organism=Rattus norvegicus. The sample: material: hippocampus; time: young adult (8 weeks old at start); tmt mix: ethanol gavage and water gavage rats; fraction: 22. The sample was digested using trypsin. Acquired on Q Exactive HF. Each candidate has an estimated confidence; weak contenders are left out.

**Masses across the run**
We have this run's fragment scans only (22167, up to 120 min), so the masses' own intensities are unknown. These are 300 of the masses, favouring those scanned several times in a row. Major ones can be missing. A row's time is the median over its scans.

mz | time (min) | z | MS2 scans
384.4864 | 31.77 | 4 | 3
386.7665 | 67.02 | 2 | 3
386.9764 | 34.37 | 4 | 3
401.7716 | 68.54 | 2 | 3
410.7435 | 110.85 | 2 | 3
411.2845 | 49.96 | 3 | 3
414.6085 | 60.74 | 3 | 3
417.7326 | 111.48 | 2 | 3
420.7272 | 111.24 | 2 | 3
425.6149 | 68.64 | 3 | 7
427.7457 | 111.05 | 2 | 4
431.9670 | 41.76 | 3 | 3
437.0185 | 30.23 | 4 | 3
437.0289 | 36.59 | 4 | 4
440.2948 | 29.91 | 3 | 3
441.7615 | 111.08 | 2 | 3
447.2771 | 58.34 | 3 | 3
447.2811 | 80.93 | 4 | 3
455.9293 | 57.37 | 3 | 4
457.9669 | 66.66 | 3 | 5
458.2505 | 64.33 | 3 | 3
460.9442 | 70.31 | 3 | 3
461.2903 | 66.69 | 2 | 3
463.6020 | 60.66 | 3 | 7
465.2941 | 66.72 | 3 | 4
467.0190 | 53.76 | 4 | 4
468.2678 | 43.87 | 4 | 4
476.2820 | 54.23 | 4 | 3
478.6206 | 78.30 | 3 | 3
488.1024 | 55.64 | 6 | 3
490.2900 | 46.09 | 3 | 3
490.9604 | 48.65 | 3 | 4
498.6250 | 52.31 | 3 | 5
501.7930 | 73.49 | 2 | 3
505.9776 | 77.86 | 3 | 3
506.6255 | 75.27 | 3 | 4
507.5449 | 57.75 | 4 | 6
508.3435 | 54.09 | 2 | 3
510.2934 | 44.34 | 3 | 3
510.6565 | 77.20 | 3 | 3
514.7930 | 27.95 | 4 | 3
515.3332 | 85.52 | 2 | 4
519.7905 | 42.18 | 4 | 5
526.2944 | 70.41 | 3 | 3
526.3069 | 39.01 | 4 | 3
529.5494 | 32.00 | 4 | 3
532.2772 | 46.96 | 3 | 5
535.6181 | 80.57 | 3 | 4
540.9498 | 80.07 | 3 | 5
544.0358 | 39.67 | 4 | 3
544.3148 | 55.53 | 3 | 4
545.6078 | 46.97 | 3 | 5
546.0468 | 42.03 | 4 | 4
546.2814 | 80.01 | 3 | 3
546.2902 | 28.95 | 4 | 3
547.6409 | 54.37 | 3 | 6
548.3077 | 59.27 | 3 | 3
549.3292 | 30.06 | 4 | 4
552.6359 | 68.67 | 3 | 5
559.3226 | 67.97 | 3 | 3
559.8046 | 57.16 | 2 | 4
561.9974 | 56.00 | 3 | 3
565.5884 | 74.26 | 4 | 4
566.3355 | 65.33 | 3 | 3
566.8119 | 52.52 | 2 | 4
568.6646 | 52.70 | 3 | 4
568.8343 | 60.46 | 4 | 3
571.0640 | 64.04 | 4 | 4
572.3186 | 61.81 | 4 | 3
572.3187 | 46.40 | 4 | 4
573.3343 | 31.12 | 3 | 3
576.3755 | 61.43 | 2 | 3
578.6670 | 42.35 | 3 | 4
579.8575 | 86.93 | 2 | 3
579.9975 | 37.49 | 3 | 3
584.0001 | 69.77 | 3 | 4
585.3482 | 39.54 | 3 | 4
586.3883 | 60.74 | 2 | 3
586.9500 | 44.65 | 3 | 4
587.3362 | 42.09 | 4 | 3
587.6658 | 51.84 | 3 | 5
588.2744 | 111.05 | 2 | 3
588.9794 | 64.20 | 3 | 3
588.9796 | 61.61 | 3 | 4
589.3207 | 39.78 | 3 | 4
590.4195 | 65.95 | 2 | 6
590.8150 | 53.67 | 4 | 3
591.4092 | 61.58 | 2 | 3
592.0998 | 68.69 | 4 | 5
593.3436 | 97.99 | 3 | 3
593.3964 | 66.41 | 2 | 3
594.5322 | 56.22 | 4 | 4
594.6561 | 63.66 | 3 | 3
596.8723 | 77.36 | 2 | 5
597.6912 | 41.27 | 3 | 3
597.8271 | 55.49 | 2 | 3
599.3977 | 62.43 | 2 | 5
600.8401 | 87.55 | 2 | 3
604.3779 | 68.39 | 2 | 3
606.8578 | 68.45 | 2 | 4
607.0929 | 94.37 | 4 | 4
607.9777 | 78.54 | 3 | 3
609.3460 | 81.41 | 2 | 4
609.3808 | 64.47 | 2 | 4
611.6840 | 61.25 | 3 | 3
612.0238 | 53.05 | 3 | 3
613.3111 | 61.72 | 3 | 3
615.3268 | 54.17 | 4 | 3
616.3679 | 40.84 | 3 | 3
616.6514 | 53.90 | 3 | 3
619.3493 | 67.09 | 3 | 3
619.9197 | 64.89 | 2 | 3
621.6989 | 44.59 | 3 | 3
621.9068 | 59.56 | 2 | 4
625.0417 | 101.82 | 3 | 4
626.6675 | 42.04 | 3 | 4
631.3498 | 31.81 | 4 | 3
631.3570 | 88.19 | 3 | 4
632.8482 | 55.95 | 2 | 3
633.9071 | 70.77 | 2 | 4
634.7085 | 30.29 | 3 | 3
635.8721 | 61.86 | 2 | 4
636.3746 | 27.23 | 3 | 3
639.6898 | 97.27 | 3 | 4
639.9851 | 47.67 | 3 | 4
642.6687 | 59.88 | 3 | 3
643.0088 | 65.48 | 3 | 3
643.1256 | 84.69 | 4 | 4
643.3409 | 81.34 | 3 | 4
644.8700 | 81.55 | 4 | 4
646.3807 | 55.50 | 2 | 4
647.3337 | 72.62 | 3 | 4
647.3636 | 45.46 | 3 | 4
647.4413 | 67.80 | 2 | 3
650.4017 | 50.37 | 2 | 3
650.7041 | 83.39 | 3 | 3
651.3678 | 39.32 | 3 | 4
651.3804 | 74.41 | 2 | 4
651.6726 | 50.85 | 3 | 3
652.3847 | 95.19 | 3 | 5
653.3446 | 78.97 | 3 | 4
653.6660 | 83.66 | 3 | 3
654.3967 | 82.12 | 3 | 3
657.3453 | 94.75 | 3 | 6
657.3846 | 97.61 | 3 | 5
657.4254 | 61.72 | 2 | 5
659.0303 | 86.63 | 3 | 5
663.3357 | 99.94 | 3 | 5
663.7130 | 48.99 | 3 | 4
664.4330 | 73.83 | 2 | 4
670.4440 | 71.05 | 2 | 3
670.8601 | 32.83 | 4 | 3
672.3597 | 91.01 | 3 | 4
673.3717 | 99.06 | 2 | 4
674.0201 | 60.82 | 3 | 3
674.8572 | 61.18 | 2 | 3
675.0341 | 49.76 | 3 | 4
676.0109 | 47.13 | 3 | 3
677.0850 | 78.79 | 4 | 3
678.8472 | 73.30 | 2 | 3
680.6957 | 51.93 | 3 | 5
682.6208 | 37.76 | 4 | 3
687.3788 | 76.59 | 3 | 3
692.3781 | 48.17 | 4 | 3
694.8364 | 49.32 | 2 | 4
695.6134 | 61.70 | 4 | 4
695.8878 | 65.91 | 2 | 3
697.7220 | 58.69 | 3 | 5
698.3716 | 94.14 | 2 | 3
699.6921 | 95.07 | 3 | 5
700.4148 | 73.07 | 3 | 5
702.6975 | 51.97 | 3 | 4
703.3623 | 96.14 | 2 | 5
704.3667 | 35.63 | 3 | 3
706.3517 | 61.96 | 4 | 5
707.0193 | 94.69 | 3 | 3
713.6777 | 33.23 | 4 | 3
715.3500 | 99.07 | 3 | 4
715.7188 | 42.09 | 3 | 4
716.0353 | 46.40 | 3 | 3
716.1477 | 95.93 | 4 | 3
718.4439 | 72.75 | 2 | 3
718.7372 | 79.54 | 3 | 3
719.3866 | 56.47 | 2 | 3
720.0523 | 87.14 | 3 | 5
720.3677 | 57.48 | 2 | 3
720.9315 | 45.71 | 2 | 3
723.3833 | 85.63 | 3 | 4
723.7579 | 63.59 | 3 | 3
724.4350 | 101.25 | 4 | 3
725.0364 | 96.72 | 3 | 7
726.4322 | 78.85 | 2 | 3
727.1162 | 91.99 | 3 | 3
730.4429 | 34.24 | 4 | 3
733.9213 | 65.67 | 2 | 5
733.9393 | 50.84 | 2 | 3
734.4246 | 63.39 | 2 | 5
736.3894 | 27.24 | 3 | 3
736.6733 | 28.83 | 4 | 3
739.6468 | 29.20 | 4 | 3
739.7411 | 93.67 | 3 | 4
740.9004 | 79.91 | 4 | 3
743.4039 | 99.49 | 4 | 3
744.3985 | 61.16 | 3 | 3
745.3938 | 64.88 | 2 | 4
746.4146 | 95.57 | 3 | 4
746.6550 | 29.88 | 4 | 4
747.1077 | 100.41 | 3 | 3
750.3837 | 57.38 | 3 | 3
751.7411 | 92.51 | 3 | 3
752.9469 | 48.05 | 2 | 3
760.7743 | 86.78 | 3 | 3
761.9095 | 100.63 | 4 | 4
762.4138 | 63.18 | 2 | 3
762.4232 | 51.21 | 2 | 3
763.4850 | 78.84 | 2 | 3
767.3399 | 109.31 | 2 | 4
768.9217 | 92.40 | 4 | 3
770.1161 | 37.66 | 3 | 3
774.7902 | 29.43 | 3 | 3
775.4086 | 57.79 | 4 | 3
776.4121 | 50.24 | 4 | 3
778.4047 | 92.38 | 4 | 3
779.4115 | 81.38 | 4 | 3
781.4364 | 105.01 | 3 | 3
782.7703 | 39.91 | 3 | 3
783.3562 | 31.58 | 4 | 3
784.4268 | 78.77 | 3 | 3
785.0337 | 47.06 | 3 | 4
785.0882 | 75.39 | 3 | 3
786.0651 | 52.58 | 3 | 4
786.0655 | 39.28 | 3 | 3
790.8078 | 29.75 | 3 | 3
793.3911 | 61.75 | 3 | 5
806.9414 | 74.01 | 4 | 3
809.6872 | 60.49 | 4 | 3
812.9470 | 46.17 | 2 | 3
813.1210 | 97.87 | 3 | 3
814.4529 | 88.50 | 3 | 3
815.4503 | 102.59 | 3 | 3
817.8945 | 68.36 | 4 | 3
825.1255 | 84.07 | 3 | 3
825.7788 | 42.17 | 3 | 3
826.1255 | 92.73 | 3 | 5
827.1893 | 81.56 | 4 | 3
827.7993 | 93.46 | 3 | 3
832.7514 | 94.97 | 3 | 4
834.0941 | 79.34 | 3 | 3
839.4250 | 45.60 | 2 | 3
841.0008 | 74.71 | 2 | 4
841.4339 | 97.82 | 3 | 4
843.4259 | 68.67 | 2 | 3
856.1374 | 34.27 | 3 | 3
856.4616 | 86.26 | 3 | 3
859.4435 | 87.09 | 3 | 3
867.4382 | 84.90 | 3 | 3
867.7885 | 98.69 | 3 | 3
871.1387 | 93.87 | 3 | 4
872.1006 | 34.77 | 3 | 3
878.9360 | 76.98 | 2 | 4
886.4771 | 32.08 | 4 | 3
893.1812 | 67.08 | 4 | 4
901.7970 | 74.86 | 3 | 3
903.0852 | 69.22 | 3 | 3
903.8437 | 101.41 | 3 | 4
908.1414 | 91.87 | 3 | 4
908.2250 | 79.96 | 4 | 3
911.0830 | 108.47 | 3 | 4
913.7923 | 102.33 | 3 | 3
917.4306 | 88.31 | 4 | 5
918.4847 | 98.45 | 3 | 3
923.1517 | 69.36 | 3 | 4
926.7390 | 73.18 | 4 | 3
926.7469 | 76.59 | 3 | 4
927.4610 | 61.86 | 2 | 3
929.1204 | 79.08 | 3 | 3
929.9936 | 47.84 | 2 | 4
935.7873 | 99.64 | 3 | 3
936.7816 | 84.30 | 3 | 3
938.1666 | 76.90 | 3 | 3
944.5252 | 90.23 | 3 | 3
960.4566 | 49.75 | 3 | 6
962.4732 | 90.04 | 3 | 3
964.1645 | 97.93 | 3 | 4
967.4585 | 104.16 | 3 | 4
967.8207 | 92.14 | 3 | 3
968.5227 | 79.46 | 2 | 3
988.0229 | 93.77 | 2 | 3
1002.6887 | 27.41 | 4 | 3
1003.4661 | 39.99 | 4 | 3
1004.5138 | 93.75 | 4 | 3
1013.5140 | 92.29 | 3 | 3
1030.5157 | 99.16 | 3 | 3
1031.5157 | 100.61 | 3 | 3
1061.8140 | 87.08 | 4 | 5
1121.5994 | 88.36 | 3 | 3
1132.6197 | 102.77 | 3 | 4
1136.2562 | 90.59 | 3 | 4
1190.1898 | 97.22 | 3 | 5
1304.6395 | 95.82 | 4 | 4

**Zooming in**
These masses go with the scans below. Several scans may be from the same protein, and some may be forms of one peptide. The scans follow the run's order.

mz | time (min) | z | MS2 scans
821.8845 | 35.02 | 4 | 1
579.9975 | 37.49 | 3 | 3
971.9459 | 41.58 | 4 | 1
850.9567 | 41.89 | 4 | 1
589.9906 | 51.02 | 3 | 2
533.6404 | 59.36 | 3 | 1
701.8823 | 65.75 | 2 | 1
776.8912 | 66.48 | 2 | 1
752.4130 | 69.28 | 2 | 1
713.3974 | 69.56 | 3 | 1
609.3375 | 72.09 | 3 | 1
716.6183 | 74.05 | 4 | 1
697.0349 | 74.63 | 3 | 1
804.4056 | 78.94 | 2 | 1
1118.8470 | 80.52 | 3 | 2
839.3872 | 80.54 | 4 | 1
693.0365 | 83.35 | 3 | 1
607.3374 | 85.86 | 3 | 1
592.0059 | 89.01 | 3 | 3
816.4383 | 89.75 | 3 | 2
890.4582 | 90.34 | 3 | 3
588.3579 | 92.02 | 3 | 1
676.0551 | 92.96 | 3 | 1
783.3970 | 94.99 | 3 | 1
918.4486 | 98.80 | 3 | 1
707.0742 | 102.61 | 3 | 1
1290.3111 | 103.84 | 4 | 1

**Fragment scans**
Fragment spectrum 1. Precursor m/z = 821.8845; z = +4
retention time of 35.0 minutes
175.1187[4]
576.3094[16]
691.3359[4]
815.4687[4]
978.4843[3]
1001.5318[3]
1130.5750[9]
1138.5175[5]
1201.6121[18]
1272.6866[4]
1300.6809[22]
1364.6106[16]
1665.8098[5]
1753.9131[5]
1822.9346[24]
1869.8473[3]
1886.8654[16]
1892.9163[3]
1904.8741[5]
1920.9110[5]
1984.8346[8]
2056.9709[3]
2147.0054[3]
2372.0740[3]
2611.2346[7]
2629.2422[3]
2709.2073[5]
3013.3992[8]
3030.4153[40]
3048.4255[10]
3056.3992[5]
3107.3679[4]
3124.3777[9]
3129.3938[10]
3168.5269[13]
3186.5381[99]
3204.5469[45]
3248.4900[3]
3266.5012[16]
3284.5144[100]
Peaks accounted for: y1 (175.1187) | y6 (576.3094) | y7 (691.3359) | y10 (978.4843) | y11 (1138.5175) | y13 (1364.6106) | y18 (1984.8346) | b5 (815.4687) | b7 (1001.5318) | b8 (1130.5750) | b9 (1201.6121) | b10 (1300.6809) | b14 (1753.9131) | b15 (1920.9110) | b17 (2147.0054) | b22 (2709.2073) | y18-98 (1886.8654) | y20-98 (2056.9709) | y23-98 (2372.0740) | b15-98 (1822.9346) | b22-98 (2611.2346) | a10 (1272.6866) | a15 (1892.9163) | precursor (3284.5144)
Peptide: [TMTpro]-RGPAEGEEAVPAERS[Phospho]PEC[Carbamidomethyl]STVDGGSTVR, fairly confident
From: Protein phosphatase 1 regulatory subunit (Ppp1r12c, A0A0G2K4R1)

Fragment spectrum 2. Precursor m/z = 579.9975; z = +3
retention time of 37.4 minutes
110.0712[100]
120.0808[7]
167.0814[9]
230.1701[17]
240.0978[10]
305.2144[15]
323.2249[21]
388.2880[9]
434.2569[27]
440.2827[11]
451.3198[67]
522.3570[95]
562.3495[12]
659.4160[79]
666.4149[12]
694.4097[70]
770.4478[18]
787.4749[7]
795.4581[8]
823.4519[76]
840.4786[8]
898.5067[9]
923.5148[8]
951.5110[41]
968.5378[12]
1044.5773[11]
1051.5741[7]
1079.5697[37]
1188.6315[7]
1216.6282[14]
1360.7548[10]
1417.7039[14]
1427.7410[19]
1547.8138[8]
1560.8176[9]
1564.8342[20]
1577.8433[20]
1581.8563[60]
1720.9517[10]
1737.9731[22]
Peaks accounted for: y1 (451.3198) | y2 (522.3570) | y3 (659.4160) | y4 (787.4749) | y6 (1044.5773) | b1 (434.2569) | b3 (694.4097) | b4 (823.4519) | b5 (951.5110) | b6 (1079.5697) | b7 (1216.6282) | y4-17 (770.4478) | y5-17 (898.5067) | a3 (666.4149) | a4 (795.4581) | a5 (923.5148) | a6 (1051.5741) | a7 (1188.6315) | precursor (1737.9731) | immonium H (110.0712) | immonium F (120.0808) | whole tag (305.2144)
Peptide: [TMTpro]-EFIEQQHAK[TMTpro], confident
From: NADH dehydrogenase [ubiquinone] 1 beta subcomplex subunit 10 (Ndufb10, A6HCX0)

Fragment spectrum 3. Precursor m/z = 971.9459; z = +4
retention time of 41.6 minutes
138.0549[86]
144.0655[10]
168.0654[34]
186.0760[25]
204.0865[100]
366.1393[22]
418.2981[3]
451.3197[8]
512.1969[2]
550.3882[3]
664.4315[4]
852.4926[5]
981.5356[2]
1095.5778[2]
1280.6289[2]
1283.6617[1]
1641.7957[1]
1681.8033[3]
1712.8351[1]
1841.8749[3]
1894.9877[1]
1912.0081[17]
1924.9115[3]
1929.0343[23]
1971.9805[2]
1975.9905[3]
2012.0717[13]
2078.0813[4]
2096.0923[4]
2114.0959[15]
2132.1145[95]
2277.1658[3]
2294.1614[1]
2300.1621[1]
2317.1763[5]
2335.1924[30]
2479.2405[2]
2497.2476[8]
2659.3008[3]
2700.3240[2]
Peaks accounted for: y1 (451.3197) | y2 (550.3882) | y3 (664.4315) | y5 (852.4926) | y6 (981.5356) | y7 (1095.5778) | y9 (1283.6617) | b1 (418.2981) | HexNAc fragment (138.0549) | HexNAc fragment (144.0655) | HexNAc-2H2O (168.0654) | HexNAc-H2O (186.0760) | HexNAc (204.0865) | HexHexNAc (366.1393) | HexHexNAcFuc (512.1969) | Y0 (1929.0343) | Y1 (2132.1145) | Y2 (2335.1924) | Y3 (2497.2476) | Y4 (2659.3008)
Peptide: [TMTpro]-INNSTNEGMNVK[TMTpro] plus an N-glycan near 1956 Da; its composition is open, fairly confident
From: Glutamate receptor ionotropic, NMDA 2A (Grin2a, Q00959)

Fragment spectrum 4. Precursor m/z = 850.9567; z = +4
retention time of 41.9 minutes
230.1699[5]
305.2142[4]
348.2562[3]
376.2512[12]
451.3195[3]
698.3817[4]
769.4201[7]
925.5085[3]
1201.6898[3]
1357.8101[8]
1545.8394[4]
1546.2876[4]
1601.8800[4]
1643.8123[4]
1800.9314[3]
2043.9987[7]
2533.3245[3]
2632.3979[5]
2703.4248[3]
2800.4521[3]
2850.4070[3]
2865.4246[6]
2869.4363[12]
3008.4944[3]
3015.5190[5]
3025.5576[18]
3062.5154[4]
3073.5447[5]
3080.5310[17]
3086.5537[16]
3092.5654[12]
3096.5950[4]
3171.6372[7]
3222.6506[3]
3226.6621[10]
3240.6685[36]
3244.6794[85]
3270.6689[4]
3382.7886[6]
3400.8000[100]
Peaks accounted for: y1 (451.3195) | y3 (698.3817) | y4 (769.4201) | y6 (925.5085) | y7 (1357.8101) | y9 (1601.8800) | y16 (2800.4521) | y18 (3025.5576) | b1 (376.2512) | b12 (2043.9987) | b14 (2533.3245) | b15 (2632.3979) | b16 (2703.4248) | a1 (348.2562) | precursor (3400.8000) | whole tag (305.2142)
Peptide: [TMTpro]-APQTYEK[TMTpro]EEDEDK[TMTpro]GVAC[Carbamidomethyl]SK[TMTpro], confident
From: AT-rich interaction domain 1B (Arid1b, A0ABK0M6J6)

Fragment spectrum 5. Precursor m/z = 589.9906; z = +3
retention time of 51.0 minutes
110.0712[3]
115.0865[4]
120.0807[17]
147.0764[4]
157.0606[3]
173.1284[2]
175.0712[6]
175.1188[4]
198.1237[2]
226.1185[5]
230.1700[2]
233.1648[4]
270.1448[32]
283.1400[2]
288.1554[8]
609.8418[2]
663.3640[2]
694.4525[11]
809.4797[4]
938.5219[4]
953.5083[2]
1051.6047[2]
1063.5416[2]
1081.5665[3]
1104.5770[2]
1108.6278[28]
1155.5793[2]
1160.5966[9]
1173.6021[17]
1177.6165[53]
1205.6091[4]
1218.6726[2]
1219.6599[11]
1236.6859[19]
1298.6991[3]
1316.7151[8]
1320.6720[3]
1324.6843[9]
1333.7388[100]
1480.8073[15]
Peaks accounted for: y1 (175.1188) | y3 (694.4525) | y4 (809.4797) | y5 (938.5219) | y6 (1051.6047) | y7 (1108.6278) | y8 (1236.6859) | y9 (1333.7388) | y10 (1480.8073) | b2 (175.0712) | b3 (288.1554) | y8-18 (1218.6726) | y8-17 (1219.6599) | y8-18^2+ (609.8418) | y9-17 (1316.7151) | b2-18 (157.0606) | b3-18 (270.1448) | a2 (147.0764) | internal PQ-28 (198.1237) | internal PQ (226.1185) | internal PQG (283.1400) | immonium F (120.0807)
Peptide: SSLFPQGLEDSK[TMTpro]R, confident
From: Glutamate receptor ionotropic, NMDA 2A (Grin2a, Q00959)

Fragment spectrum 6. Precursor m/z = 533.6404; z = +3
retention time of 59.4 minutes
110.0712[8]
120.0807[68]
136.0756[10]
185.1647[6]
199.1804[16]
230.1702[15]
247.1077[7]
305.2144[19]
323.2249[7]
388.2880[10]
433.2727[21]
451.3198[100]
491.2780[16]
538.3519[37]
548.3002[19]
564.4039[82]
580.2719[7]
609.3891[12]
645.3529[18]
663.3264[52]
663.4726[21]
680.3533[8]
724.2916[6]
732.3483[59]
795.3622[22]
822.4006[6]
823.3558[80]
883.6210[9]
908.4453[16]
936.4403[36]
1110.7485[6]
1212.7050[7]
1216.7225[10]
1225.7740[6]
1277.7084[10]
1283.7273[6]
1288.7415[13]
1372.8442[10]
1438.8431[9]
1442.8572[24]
Peaks accounted for: y1 (451.3198) | y2 (564.4039) | y3 (663.4726) | b1 (433.2727) | b2 (548.3002) | b3 (663.3264) | b4 (823.3558) | b5 (936.4403) | a4 (795.3622) | a5 (908.4453) | whole tag (305.2144)
Peptide: [TMTpro]-QDDC[Carbamidomethyl]LVLK[TMTpro], confident
From: Formin-like 1 (Fmnl1, A0A8I5ZYX6)

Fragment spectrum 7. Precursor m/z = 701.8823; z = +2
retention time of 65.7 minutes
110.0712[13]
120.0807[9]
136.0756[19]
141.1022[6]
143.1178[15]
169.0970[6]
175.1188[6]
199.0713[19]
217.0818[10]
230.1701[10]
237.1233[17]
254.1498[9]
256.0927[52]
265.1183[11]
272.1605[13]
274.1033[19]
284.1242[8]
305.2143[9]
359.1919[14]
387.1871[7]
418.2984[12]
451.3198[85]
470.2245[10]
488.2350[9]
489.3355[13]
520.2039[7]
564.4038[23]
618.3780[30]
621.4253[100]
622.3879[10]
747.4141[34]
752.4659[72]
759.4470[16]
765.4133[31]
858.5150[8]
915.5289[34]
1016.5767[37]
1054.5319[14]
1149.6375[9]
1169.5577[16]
Peaks accounted for: y1 (451.3198) | y2 (564.4038) | y3 (621.4253) | y4 (752.4659) | y5 (915.5289) | y6 (1016.5767) | b2 (217.0818) | b3 (274.1033) | b4 (387.1871) | b5 (488.2350) | b2-18 (199.0713) | b3-18 (256.0927) | b5-18 (470.2245) | a4 (359.1919) | internal TY-28 (237.1233) | internal TGI-18 (254.1498) | internal TY (265.1183) | internal TGI (272.1605) | immonium Y (136.0756) | whole tag (305.2143)
Peptide: DTGITYMGIK[TMTpro], confident
From: Dual specificity protein phosphatase (Dusp3, A0ABK0LDS2)

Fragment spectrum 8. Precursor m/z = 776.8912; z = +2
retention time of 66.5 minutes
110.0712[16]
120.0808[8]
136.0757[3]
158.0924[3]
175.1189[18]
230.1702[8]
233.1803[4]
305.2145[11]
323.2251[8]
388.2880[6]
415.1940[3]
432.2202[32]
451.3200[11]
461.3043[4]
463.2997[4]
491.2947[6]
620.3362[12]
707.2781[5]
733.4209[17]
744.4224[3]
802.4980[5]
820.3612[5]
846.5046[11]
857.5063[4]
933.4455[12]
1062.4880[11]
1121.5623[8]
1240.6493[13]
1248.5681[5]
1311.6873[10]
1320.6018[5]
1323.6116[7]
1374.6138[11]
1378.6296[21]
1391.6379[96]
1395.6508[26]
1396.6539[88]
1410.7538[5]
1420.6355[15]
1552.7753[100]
Peaks accounted for: y1 (175.1189) | y3 (432.2202) | y5 (707.2781) | y6 (820.3612) | y7 (933.4455) | y8 (1062.4880) | b1 (491.2947) | b2 (620.3362) | b3 (733.4209) | b4 (846.5046) | b6 (1121.5623) | y1-17 (158.0924) | y3-17 (415.1940) | a1 (463.2997) | precursor (1552.7753) | whole tag (305.2145)
Peptide: [TMTpro]-WELIC[Carbamidomethyl]DQER, confident
From: Formin-like 1 (Fmnl1, A0A8I5ZYX6)

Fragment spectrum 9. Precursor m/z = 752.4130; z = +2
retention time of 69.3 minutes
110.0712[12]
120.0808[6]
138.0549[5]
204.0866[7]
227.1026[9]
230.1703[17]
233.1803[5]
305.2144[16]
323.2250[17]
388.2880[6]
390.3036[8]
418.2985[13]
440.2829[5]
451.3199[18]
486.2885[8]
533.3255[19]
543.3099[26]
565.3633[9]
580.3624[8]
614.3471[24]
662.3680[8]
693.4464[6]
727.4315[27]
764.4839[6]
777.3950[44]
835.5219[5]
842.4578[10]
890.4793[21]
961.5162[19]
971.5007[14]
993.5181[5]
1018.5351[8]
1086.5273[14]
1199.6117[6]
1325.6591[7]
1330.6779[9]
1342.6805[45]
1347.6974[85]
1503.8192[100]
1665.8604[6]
Peaks accounted for: y1 (451.3199) | y4 (842.4578) | y5 (971.5007) | y6 (1086.5273) | b1 (418.2985) | b2 (533.3255) | b3 (662.3680) | a1 (390.3036) | precursor (1503.8192) | immonium F (120.0808) | whole tag (305.2144)
Peptide: [TMTpro]-IDEEFDK[TMTpro], fairly confident
From: Myocyte enhancer factor 2D (Mef2d, A0A8I6GLN1)

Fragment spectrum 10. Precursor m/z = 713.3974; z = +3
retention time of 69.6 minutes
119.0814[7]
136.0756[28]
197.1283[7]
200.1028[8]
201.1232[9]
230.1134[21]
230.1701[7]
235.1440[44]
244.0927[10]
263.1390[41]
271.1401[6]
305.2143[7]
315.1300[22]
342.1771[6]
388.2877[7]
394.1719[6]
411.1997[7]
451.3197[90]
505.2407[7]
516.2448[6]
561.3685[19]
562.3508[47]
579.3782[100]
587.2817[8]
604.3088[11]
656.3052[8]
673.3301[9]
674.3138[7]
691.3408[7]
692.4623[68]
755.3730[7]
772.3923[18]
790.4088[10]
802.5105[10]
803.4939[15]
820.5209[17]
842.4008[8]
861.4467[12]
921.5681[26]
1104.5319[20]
Peaks accounted for: y1 (451.3197) | y2 (579.3782) | y3 (692.4623) | y4 (820.5209) | y5 (921.5681) | b2 (263.1390) | b6 (604.3088) | b7 (691.3408) | b8 (790.4088) | b9 (861.4467) | b11 (1104.5319) | y2-18 (561.3685) | y2-17 (562.3508) | y4-18 (802.5105) | y4-17 (803.4939) | b5-17 (516.2448) | b6-17 (587.2817) | b7-18 (673.3301) | b7-17 (674.3138) | b8-18 (772.3923) | a2 (235.1440) | internal AQ (200.1028) | internal TQ (230.1134) | internal QD (244.0927) | internal VGN (271.1401) | internal AQD (315.1300) | internal VGNA (342.1771) | immonium Y (136.0756) | whole tag (305.2143)
Peptide: VYVGNASVAQDITQLQK[TMTpro], confident
From: Dual specificity protein phosphatase (Dusp3, A0ABK0LDS2)

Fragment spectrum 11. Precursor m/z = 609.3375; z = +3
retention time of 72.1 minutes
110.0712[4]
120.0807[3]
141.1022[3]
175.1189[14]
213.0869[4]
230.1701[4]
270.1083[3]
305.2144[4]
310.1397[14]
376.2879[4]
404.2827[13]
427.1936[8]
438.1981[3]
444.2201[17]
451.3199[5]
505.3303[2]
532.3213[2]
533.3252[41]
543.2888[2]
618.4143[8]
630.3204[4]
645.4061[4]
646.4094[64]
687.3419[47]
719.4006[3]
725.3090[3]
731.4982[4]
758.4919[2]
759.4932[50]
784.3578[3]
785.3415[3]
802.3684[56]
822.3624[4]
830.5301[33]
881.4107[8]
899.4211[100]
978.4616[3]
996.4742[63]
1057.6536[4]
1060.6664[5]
Peaks accounted for: y1 (175.1189) | y4 (444.2201) | y5 (543.2888) | y6 (630.3204) | y7 (687.3419) | y8 (802.3684) | y9 (899.4211) | y10 (996.4742) | b1 (404.2827) | b2 (533.3252) | b3 (646.4094) | b4 (759.4932) | b5 (830.5301) | y4-17 (427.1936) | y8-18 (784.3578) | y8-17 (785.3415) | y9-18 (881.4107) | y10-18 (978.4616) | a1 (376.2879) | a2 (505.3303) | a3 (618.4143) | a4 (731.4982) | internal PN[Deamidated] (213.0869) | internal PN[Deamidated]G (270.1083) | internal PPN[Deamidated] (310.1397) | whole tag (305.2144)
Peptide: [TMTpro]-VEILAPPN[Deamidated]GSVPGDR, confident
From: Aminoacyl tRNA synthetase complex-interacting multifunctional protein 1 (Aimp1, Q4G079)

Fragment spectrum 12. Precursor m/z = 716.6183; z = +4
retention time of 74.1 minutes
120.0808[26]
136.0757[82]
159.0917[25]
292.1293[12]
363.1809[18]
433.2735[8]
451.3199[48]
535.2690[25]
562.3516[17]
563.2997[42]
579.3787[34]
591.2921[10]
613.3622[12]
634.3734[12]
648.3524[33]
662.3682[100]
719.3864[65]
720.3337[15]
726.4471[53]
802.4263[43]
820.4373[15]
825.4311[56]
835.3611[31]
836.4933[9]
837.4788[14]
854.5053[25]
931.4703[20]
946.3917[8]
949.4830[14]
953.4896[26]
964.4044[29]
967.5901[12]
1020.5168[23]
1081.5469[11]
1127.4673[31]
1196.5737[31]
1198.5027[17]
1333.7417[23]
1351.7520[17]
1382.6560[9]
Peaks accounted for: y1 (451.3199) | y2 (579.3787) | y3 (726.4471) | y4 (854.5053) | y5 (967.5901) | b2 (563.2997) | b3 (662.3682) | b4 (825.4311) | b5 (953.4896) | b6 (1081.5469) | b7 (1196.5737) | b8 (1382.6560) | y2-17 (562.3516) | y4-18 (836.4933) | y4-17 (837.4788) | a3 (634.3734) | internal YQ (292.1293) | immonium F (120.0808) | immonium Y (136.0757) | immonium W (159.0917)
Peptide: [TMTpro]-EEVYQQDWSQNNALQFQK[TMTpro], confident
From: Glutamate receptor ionotropic, NMDA 2A (Grin2a, Q00959)

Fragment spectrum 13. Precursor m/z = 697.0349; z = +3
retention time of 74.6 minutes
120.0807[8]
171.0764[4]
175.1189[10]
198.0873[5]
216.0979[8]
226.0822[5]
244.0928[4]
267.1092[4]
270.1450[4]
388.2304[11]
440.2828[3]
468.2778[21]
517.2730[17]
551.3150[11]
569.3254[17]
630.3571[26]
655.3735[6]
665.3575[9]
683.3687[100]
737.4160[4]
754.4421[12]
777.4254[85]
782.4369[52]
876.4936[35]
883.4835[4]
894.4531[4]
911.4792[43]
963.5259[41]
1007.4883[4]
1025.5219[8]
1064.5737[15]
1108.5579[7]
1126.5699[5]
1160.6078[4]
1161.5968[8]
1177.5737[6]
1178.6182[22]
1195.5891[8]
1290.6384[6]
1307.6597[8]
Peaks accounted for: y1 (175.1189) | y3 (388.2304) | y4 (517.2730) | y5 (630.3571) | y6 (777.4254) | y7 (876.4936) | y8 (963.5259) | y9 (1064.5737) | y10 (1178.6182) | y11 (1307.6597) | b1 (468.2778) | b2 (569.3254) | b3 (683.3687) | b4 (782.4369) | b5 (911.4792) | b6 (1025.5219) | b7 (1126.5699) | y10-18 (1160.6078) | y10-17 (1161.5968) | y11-17 (1290.6384) | b2-18 (551.3150) | b3-18 (665.3575) | b5-17 (894.4531) | b7-18 (1108.5579) | b8-18 (1195.5891) | a1 (440.2828) | a3 (655.3735) | a4 (754.4421) | a5 (883.4835) | internal TN-18 (198.0873) | internal TN (216.0979) | internal EN-18 (226.0822) | internal EN (244.0928) | immonium F (120.0807)
Peptide: [TMTpro]-YTNVENTSVFLENVR, confident
From: Calcium uptake protein 3, mitochondrial (Micu3, A0A8I6A2H6)

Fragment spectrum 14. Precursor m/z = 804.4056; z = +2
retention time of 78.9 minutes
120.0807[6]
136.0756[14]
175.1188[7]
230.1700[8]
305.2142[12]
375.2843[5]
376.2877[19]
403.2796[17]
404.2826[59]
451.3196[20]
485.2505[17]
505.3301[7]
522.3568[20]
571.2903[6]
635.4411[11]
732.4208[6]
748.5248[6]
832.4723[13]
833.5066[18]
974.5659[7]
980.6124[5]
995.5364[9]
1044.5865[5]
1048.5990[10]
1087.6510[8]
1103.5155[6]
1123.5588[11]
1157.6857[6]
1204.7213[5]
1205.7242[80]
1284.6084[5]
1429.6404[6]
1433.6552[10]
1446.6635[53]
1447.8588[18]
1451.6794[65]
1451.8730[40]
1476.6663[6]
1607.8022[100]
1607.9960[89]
Peaks accounted for: y1 (175.1188) | y3 (485.2505) | y8 (1103.5155) | b4 (732.4208) | b7 (1123.5588) | precursor (1607.8022) | immonium F (120.0807) | immonium Y (136.0756) | whole tag (305.2142)
Peptide: [TMTpro]-AELNFEDFYR, fairly confident
From: Calcium uptake protein 3, mitochondrial (Micu3, A0A8I6A2H6)
Probable co-eluting peptide: [TMTpro]-VPGATMLLAK[TMTpro] (2+, m/z 805.00): y1 (451.3196) | y2 (522.3568) | y3 (635.4411) | y4 (748.5248) | b7 (974.5659) | y6 (980.6124) | b8 (1087.6510) | y9 (1205.7242)

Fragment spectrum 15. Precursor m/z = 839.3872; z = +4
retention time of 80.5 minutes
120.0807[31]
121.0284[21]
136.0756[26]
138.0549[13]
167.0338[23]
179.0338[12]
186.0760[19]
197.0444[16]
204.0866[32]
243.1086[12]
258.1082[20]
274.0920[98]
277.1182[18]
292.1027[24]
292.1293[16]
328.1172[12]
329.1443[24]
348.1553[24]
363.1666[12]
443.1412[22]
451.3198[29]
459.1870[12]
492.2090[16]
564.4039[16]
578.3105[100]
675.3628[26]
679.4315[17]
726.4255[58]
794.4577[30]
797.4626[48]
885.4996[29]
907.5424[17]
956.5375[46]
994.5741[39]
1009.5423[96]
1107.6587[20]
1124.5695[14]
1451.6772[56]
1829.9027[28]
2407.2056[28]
Peaks accounted for: y7 (726.4255) | y8 (797.4626) | y10 (1009.5423) | y11 (1124.5695) | y14 (1451.6772) | y18 (1829.9027) | b3 (578.3105) | b4 (675.3628) | b6 (885.4996) | b7 (956.5375) | HexNAc fragment (138.0549) | HexNAc-H2O (186.0760) | HexNAc (204.0866) | NeuAc-H2O (274.0920) | NeuAc (292.1027) | Y0 (2407.2056) | internal PDDD (443.1412)
Peptide: [TMTpro]-AS[Glycan:O-HexNAc1Hex1NeuAc2]DPPLAPDDDPDAPAAQLAR, fairly confident
From: ProSAAS (Pcsk1n, Q9QXU9)

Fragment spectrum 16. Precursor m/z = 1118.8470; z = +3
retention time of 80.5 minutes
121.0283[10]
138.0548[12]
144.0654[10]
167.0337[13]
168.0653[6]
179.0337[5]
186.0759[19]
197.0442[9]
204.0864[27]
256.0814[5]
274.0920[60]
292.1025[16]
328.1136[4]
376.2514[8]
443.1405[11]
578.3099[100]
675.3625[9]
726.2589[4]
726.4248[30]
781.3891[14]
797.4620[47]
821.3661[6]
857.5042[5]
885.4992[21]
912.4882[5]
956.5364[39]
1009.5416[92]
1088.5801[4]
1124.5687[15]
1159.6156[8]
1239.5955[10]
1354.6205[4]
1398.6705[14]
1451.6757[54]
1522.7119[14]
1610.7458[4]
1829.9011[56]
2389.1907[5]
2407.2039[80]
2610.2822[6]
Peaks accounted for: y7 (726.4248) | y8 (797.4620) | y9 (912.4882) | y10 (1009.5416) | y11 (1124.5687) | y12 (1239.5955) | y13 (1354.6205) | y14 (1451.6757) | y15 (1522.7119) | y18 (1829.9011) | b1 (376.2514) | b3 (578.3099) | b4 (675.3625) | b6 (885.4992) | b7 (956.5364) | b11 (1398.6705) | b13 (1610.7458) | a6 (857.5042) | HexNAc fragment (138.0548) | HexNAc fragment (144.0654) | HexNAc-2H2O (168.0653) | HexNAc-H2O (186.0759) | HexNAc (204.0864) | NeuAc-H2O (274.0920) | NeuAc (292.1025) | Y0 (2407.2039) | Y1 (2610.2822) | internal PDD (328.1136) | internal PDDD (443.1405)
Peptide: [TMTpro]-AS[Glycan:O-HexNAc1Hex1NeuAc2]DPPLAPDDDPDAPAAQLAR, fairly confident
From: ProSAAS (Pcsk1n, Q9QXU9)

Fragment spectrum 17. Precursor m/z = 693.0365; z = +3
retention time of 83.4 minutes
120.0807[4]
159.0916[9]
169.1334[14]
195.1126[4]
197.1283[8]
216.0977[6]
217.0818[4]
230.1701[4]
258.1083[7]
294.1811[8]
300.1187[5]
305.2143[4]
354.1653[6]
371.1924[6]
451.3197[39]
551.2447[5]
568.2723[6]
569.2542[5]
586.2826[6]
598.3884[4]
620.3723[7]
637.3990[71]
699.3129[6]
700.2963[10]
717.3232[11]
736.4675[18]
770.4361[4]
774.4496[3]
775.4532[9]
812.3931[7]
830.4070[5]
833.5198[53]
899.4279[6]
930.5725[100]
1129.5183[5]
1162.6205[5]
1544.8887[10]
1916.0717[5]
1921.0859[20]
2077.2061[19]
Peaks accounted for: y1 (451.3197) | y2 (637.3990) | y3 (736.4675) | y4 (833.5198) | y5 (930.5725) | b2 (258.1083) | b3 (371.1924) | b5 (586.2826) | b6 (717.3232) | b7 (830.4070) | y2-17 (620.3723) | b3-17 (354.1653) | b5-18 (568.2723) | b5-17 (569.2542) | b6-18 (699.3129) | b6-17 (700.2963) | b7-18 (812.3931) | b8-18 (899.4279) | b10-18 (1129.5183) | internal PV-28 (169.1334) | internal PP (195.1126) | internal PV (197.1283) | internal SQ (216.0977) | internal SE (217.0818) | internal PPV (294.1811) | immonium W (159.0916) | whole tag (305.2143)
Peptide: QELSQMLSETPPVWK[TMTpro], confident
From: Calcium uptake protein 3, mitochondrial (Micu3, A0A8I6A2H6)

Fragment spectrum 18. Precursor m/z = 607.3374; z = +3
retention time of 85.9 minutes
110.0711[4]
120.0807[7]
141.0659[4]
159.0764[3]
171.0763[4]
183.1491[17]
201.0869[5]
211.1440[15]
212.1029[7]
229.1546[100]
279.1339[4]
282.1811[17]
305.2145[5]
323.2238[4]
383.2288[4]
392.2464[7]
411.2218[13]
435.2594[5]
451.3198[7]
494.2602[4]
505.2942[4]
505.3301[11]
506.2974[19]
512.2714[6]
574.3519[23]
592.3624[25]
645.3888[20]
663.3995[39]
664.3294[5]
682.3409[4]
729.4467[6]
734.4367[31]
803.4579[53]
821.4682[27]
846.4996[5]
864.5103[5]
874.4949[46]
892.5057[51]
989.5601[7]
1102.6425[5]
Peaks accounted for: y2 (229.1546) | b1 (392.2464) | b2 (505.3301) | b3 (592.3624) | b4 (663.3995) | b5 (734.4367) | b6 (821.4682) | b7 (892.5057) | b8 (989.5601) | b9 (1102.6425) | y2-18 (211.1440) | b3-18 (574.3519) | b4-18 (645.3888) | b6-18 (803.4579) | b7-18 (874.4949) | a7 (864.5103) | internal SA-18 (141.0659) | internal SA (159.0764) | internal AE (201.0869) | internal APL (282.1811) | internal PLAE (411.2218) | internal PLAET (512.2714) | whole tag (305.2145)
Peptide: [TMTpro]-SLSAASAPLAETSTPL, confident
From: ProSAAS (Pcsk1n, Q9QXU9)

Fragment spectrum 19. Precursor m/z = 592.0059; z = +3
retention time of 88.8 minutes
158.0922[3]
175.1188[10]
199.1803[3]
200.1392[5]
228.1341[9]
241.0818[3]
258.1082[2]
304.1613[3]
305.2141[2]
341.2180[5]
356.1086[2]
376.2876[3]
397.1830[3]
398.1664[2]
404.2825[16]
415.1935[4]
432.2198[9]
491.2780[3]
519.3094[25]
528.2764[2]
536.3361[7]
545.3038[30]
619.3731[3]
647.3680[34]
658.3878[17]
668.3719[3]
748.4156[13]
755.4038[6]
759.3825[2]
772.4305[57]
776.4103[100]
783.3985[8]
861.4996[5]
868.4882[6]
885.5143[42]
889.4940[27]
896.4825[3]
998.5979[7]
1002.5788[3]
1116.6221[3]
Peaks accounted for: y1 (175.1188) | y2 (304.1613) | y3 (432.2198) | y4 (545.3038) | y5 (658.3878) | y6 (772.4305) | y7 (885.5143) | y8 (998.5979) | b1 (404.2825) | b2 (519.3094) | b3 (647.3680) | b4 (776.4103) | b5 (889.4940) | b6 (1002.5788) | b7 (1116.6221) | y1-17 (158.0922) | y3-17 (415.1935) | y4-17 (528.2764) | y6-17 (755.4038) | y7-17 (868.4882) | b4-17 (759.3825) | a1 (376.2876) | a3 (619.3731) | a4 (748.4156) | a5 (861.4996) | internal IN-28 (200.1392) | internal IN (228.1341) | internal QE (258.1082) | internal IIN (341.2180) | whole tag (305.2141)
Peptide: [TMTpro]-VDQEIINIIQER, confident
From: NADH dehydrogenase [ubiquinone] 1 beta subcomplex subunit 10 (Ndufb10, A6HCX0)

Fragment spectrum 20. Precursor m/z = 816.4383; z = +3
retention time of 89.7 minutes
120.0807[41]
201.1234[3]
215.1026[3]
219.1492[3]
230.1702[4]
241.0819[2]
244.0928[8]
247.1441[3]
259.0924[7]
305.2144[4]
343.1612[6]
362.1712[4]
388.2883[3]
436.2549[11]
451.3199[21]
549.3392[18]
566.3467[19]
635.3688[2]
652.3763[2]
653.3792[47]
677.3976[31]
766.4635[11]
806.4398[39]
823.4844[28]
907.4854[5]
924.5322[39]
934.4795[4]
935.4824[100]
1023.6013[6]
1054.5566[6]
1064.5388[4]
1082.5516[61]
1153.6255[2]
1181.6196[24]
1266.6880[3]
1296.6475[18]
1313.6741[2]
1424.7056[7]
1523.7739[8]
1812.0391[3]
Peaks accounted for: y1 (451.3199) | y2 (566.3467) | y3 (653.3792) | y4 (766.4635) | y5 (823.4844) | y6 (924.5322) | y7 (1023.6013) | y9 (1266.6880) | b1 (436.2549) | b2 (549.3392) | b3 (677.3976) | b4 (806.4398) | b5 (935.4824) | b6 (1082.5516) | b7 (1181.6196) | b8 (1296.6475) | b9 (1424.7056) | b10 (1523.7739) | y3-18 (635.3688) | b6-18 (1064.5388) | a5 (907.4854) | a6 (1054.5566) | a7 (1153.6255) | internal VT (201.1234) | internal VD (215.1026) | internal FV-28 (219.1492) | internal EE-18 (241.0819) | internal DQ (244.0928) | internal FV (247.1441) | internal EE (259.0924) | internal VDQ (343.1612) | internal FVD (362.1712) | immonium F (120.0807) | whole tag (305.2144)
Peptide: [TMTpro]-MIQEEFVDQVTGLSDK[TMTpro], confident
From: Glutamate receptor ionotropic, NMDA 2A (Grin2a, Q00959)

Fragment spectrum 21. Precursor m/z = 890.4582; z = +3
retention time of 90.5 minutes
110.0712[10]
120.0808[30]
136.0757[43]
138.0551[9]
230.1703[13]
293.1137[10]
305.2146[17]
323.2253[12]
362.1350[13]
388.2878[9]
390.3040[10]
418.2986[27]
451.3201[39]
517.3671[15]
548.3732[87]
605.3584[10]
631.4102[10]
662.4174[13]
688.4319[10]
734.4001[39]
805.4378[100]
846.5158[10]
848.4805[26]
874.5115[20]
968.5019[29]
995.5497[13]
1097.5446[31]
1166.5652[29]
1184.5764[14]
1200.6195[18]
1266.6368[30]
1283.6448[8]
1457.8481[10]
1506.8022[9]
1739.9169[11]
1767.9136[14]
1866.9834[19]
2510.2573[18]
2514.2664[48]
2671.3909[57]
Peaks accounted for: y1 (451.3201) | y2 (548.3732) | y3 (662.4174) | y5 (848.4805) | y6 (995.5497) | b3 (605.3584) | b4 (734.4001) | b5 (805.4378) | b6 (968.5019) | b7 (1097.5446) | b8 (1184.5764) | b9 (1283.6448) | b8-18 (1166.5652) | internal YE (293.1137) | immonium F (120.0808) | immonium Y (136.0757) | whole tag (305.2146)
Peptide: [TMTpro]-TAQEAYESVVEYFGENPK[TMTpro], confident
From: Formin-like 1 (Fmnl1, A0A8I5ZYX6)

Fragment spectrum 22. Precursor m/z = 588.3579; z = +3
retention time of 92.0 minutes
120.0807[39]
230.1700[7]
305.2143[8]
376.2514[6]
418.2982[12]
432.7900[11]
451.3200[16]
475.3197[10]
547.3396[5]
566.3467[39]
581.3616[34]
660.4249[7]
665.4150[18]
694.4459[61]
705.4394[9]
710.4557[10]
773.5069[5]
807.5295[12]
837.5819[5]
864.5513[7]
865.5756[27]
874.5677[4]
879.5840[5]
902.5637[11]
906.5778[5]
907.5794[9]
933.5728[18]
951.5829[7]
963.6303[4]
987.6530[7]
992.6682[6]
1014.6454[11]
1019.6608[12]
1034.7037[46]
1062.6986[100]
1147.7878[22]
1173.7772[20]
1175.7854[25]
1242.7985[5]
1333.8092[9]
Peaks accounted for: y1 (451.3200) | y2 (566.3467) | y3 (665.4150) | b1 (418.2982) | b2 (581.3616) | b3 (694.4459) | b4 (807.5295) | b5 (864.5513) | b6 (951.5829) | b6-18 (933.5728) | immonium F (120.0807) | whole tag (305.2143)
Peptide: [TMTpro]-IYIIGSFVDK[TMTpro], confident
From: tRNA methyltransferase 10 homolog C (Trmt10c, Q5U2R4)

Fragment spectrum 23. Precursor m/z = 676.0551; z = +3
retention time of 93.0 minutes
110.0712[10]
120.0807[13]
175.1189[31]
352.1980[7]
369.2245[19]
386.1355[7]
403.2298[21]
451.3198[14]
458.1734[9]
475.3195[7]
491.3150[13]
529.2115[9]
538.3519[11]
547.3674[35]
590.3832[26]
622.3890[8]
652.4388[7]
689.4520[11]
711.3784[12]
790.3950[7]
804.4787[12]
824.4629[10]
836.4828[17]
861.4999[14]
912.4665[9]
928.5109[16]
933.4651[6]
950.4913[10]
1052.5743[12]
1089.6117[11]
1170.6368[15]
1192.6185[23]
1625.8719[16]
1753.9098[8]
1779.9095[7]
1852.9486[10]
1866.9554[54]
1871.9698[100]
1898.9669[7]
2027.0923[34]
Peaks accounted for: no ion series assigned
Peptide: none found

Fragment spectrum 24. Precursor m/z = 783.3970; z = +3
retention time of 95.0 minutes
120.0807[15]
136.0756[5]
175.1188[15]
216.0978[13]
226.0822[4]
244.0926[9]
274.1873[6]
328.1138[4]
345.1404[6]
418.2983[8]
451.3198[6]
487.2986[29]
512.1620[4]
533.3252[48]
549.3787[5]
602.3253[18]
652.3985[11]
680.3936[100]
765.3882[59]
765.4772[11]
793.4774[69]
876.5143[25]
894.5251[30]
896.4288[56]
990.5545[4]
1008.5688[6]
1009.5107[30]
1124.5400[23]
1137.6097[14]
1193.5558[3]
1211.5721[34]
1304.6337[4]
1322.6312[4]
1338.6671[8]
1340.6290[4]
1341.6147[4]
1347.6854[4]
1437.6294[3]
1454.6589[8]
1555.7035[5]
Peaks accounted for: y1 (175.1188) | y2 (274.1873) | y4 (487.2986) | y5 (602.3253) | y6 (765.3882) | y7 (896.4288) | y8 (1009.5107) | y9 (1124.5400) | y10 (1211.5721) | y12 (1454.6589) | y13 (1555.7035) | b1 (418.2983) | b2 (533.3252) | b3 (680.3936) | b4 (793.4774) | b5 (894.5251) | b6 (1008.5688) | b7 (1137.6097) | y10-18 (1193.5558) | y12-17 (1437.6294) | b5-18 (876.5143) | b6-18 (990.5545) | b9-17 (1322.6312) | a3 (652.3985) | a4 (765.4772) | internal TN (216.0978) | internal NE-18 (226.0822) | internal NE (244.0926) | internal TNE (345.1404) | immonium F (120.0807) | immonium Y (136.0756)
Peptide: [TMTpro]-LDFITNESDLMYDNVVR, confident
From: Pannexin-2 (Panx2, P60571)

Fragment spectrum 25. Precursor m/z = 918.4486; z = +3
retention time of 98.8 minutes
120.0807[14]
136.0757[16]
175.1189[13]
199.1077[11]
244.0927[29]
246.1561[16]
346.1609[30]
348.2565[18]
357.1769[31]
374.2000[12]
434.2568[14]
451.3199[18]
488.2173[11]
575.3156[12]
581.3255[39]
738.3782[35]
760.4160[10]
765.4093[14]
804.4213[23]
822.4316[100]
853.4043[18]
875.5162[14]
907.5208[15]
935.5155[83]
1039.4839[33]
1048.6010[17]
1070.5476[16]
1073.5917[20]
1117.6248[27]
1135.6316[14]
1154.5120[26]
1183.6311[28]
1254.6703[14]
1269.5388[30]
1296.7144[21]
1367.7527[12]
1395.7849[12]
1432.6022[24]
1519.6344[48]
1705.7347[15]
Peaks accounted for: y1 (175.1189) | y2 (246.1561) | y5 (575.3156) | y6 (738.3782) | y7 (853.4043) | y8 (1039.4839) | y9 (1154.5120) | y10 (1269.5388) | y11 (1432.6022) | y12 (1519.6344) | y14 (1705.7347) | b1 (434.2568) | b2 (581.3255) | b4 (765.4093) | b5 (822.4316) | b6 (935.5155) | b7 (1048.6010) | b8 (1135.6316) | b5-18 (804.4213) | b8-18 (1117.6248) | a6 (907.5208) | immonium F (120.0807) | immonium Y (136.0757)
Peptide: [TMTpro]-EFPSGLISVSYDDWDYSLEAR, confident
From: Glutamate receptor ionotropic, NMDA 2A (Grin2a, Q00959)

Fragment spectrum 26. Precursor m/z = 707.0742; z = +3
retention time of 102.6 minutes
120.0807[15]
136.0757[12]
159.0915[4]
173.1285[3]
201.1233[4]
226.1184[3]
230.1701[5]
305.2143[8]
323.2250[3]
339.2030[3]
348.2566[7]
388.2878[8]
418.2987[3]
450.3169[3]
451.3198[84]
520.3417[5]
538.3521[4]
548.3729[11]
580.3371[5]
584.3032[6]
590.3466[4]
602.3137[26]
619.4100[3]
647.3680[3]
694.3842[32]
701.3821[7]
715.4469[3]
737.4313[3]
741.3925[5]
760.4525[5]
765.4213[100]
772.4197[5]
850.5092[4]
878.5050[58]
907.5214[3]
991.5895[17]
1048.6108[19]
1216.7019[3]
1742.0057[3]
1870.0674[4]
Peaks accounted for: no ion series assigned
Peptide: unassigned

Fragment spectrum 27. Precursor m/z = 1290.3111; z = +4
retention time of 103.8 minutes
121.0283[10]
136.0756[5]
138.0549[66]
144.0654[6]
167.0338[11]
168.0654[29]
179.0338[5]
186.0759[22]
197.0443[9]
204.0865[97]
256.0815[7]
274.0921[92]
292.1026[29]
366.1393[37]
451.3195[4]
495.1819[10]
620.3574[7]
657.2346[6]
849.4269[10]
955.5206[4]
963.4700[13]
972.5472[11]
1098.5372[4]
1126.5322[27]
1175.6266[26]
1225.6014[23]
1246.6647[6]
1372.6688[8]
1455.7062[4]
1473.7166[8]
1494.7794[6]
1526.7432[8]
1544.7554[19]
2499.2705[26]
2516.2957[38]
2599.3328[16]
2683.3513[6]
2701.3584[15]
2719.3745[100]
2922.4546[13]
Peaks accounted for: y1 (451.3195) | y5 (972.5472) | b3 (620.3574) | b5 (849.4269) | b6 (963.4700) | b7 (1126.5322) | b8 (1225.6014) | b9 (1372.6688) | b10 (1473.7166) | b11 (1544.7554) | y5-17 (955.5206) | b10-18 (1455.7062) | b11-18 (1526.7432) | a7 (1098.5372) | HexNAc fragment (138.0549) | HexNAc fragment (144.0654) | HexNAc-2H2O (168.0654) | HexNAc-H2O (186.0759) | HexNAc (204.0865) | NeuAc-H2O (274.0921) | NeuAc (292.1026) | HexHexNAc (366.1393) | HexHexNAcNeuAc (657.2346) | Y0 (2516.2957) | Y1 (2719.3745) | Y2 (2922.4546) | immonium Y (136.0756)
Peptide: [TMTpro]-SLDNDNYVFTAPYFN[Glycan:HexNAc4Hex5Fuc1NeuAc3]K[TMTpro], fairly confident
From: Voltage-dependent calcium channel subunit alpha-2/delta-1 (Cacna2d1, P54290)

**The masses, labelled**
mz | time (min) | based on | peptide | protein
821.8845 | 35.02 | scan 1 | [TMTpro]-RGPAEGEEAVPAERS[Phospho]PEC[Carbamidomethyl]STVDGGSTVR | Ppp1r12c
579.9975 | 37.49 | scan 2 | [TMTpro]-EFIEQQHAK[TMTpro] | Ndufb10
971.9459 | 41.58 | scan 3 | [TMTpro]-INNSTNEGMNVK[TMTpro] plus an N-glycan near 1956 Da; its composition is open | Grin2a
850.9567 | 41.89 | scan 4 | [TMTpro]-APQTYEK[TMTpro]EEDEDK[TMTpro]GVAC[Carbamidomethyl]SK[TMTpro] | Arid1b
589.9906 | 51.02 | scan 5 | SSLFPQGLEDSK[TMTpro]R | Grin2a
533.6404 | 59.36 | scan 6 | [TMTpro]-QDDC[Carbamidomethyl]LVLK[TMTpro] | Fmnl1
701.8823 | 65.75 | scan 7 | DTGITYMGIK[TMTpro] | Dusp3
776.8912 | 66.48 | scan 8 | [TMTpro]-WELIC[Carbamidomethyl]DQER | Fmnl1
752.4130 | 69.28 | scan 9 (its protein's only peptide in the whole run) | [TMTpro]-IDEEFDK[TMTpro] | Mef2d (rests on one peptide)
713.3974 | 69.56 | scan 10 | VYVGNASVAQDITQLQK[TMTpro] | Dusp3
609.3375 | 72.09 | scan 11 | [TMTpro]-VEILAPPN[Deamidated]GSVPGDR | Aimp1
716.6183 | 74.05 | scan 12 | [TMTpro]-EEVYQQDWSQNNALQFQK[TMTpro] | Grin2a
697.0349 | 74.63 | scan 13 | [TMTpro]-YTNVENTSVFLENVR | Micu3
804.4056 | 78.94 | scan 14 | [TMTpro]-AELNFEDFYR | Micu3
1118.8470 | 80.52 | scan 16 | [TMTpro]-AS[Glycan:O-HexNAc1Hex1NeuAc2]DPPLAPDDDPDAPAAQLAR | Pcsk1n
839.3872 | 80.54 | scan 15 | [TMTpro]-AS[Glycan:O-HexNAc1Hex1NeuAc2]DPPLAPDDDPDAPAAQLAR | Pcsk1n
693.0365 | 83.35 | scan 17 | QELSQMLSETPPVWK[TMTpro] | Micu3
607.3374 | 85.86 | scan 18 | [TMTpro]-SLSAASAPLAETSTPL | Pcsk1n
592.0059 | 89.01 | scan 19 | [TMTpro]-VDQEIINIIQER | Ndufb10
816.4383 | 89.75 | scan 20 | [TMTpro]-MIQEEFVDQVTGLSDK[TMTpro] | Grin2a
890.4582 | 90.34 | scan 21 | [TMTpro]-TAQEAYESVVEYFGENPK[TMTpro] | Fmnl1
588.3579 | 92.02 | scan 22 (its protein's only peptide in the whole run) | [TMTpro]-IYIIGSFVDK[TMTpro] | Trmt10c (rests on one peptide)
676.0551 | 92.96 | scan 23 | unlabelled | -
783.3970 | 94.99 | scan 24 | [TMTpro]-LDFITNESDLMYDNVVR | Panx2
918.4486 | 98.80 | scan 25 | [TMTpro]-EFPSGLISVSYDDWDYSLEAR | Grin2a
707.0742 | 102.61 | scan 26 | unlabelled | -
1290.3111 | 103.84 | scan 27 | [TMTpro]-SLDNDNYVFTAPYFN[Glycan:HexNAc4Hex5Fuc1NeuAc3]K[TMTpro] | Cacna2d1

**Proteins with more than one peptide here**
- Scans 2 and 19: 2 peptides of NADH dehydrogenase [ubiquinone] 1 beta subcomplex subunit 10 (Ndufb10, A6HCX0). These scans cover residues 50-58 and 98-109 of its 176 residues.
- Scans 3, 5, 12, 20 and 25: 5 peptides of Glutamate receptor ionotropic, NMDA 2A (Grin2a, Q00959). These scans cover residues 271-291, 442-453, 653-668, 1264-1281 and 1341-1353 of its 1464 residues.
- Scans 6, 8 and 21: 3 peptides of Formin-like 1 (Fmnl1, A0A8I5ZYX6). These scans cover residues 65-73, 938-945 and 964-981 of its 1097 residues.
- Scans 7 and 10: 2 peptides of Dual specificity protein phosphatase (Dusp3, A0ABK0LDS2). These scans cover residues 63-79 and 106-115 of its 212 residues.
- Scans 13, 14 and 17: 3 peptides of Calcium uptake protein 3, mitochondrial (Micu3, A0A8I6A2H6). These scans cover residues 182-196, 346-355 and 391-405 of its 523 residues.
- Scans 15, 16 and 18: 2 peptides of ProSAAS (Pcsk1n, Q9QXU9). These scans cover residues 42-57 and 118-138 of its 260 residues.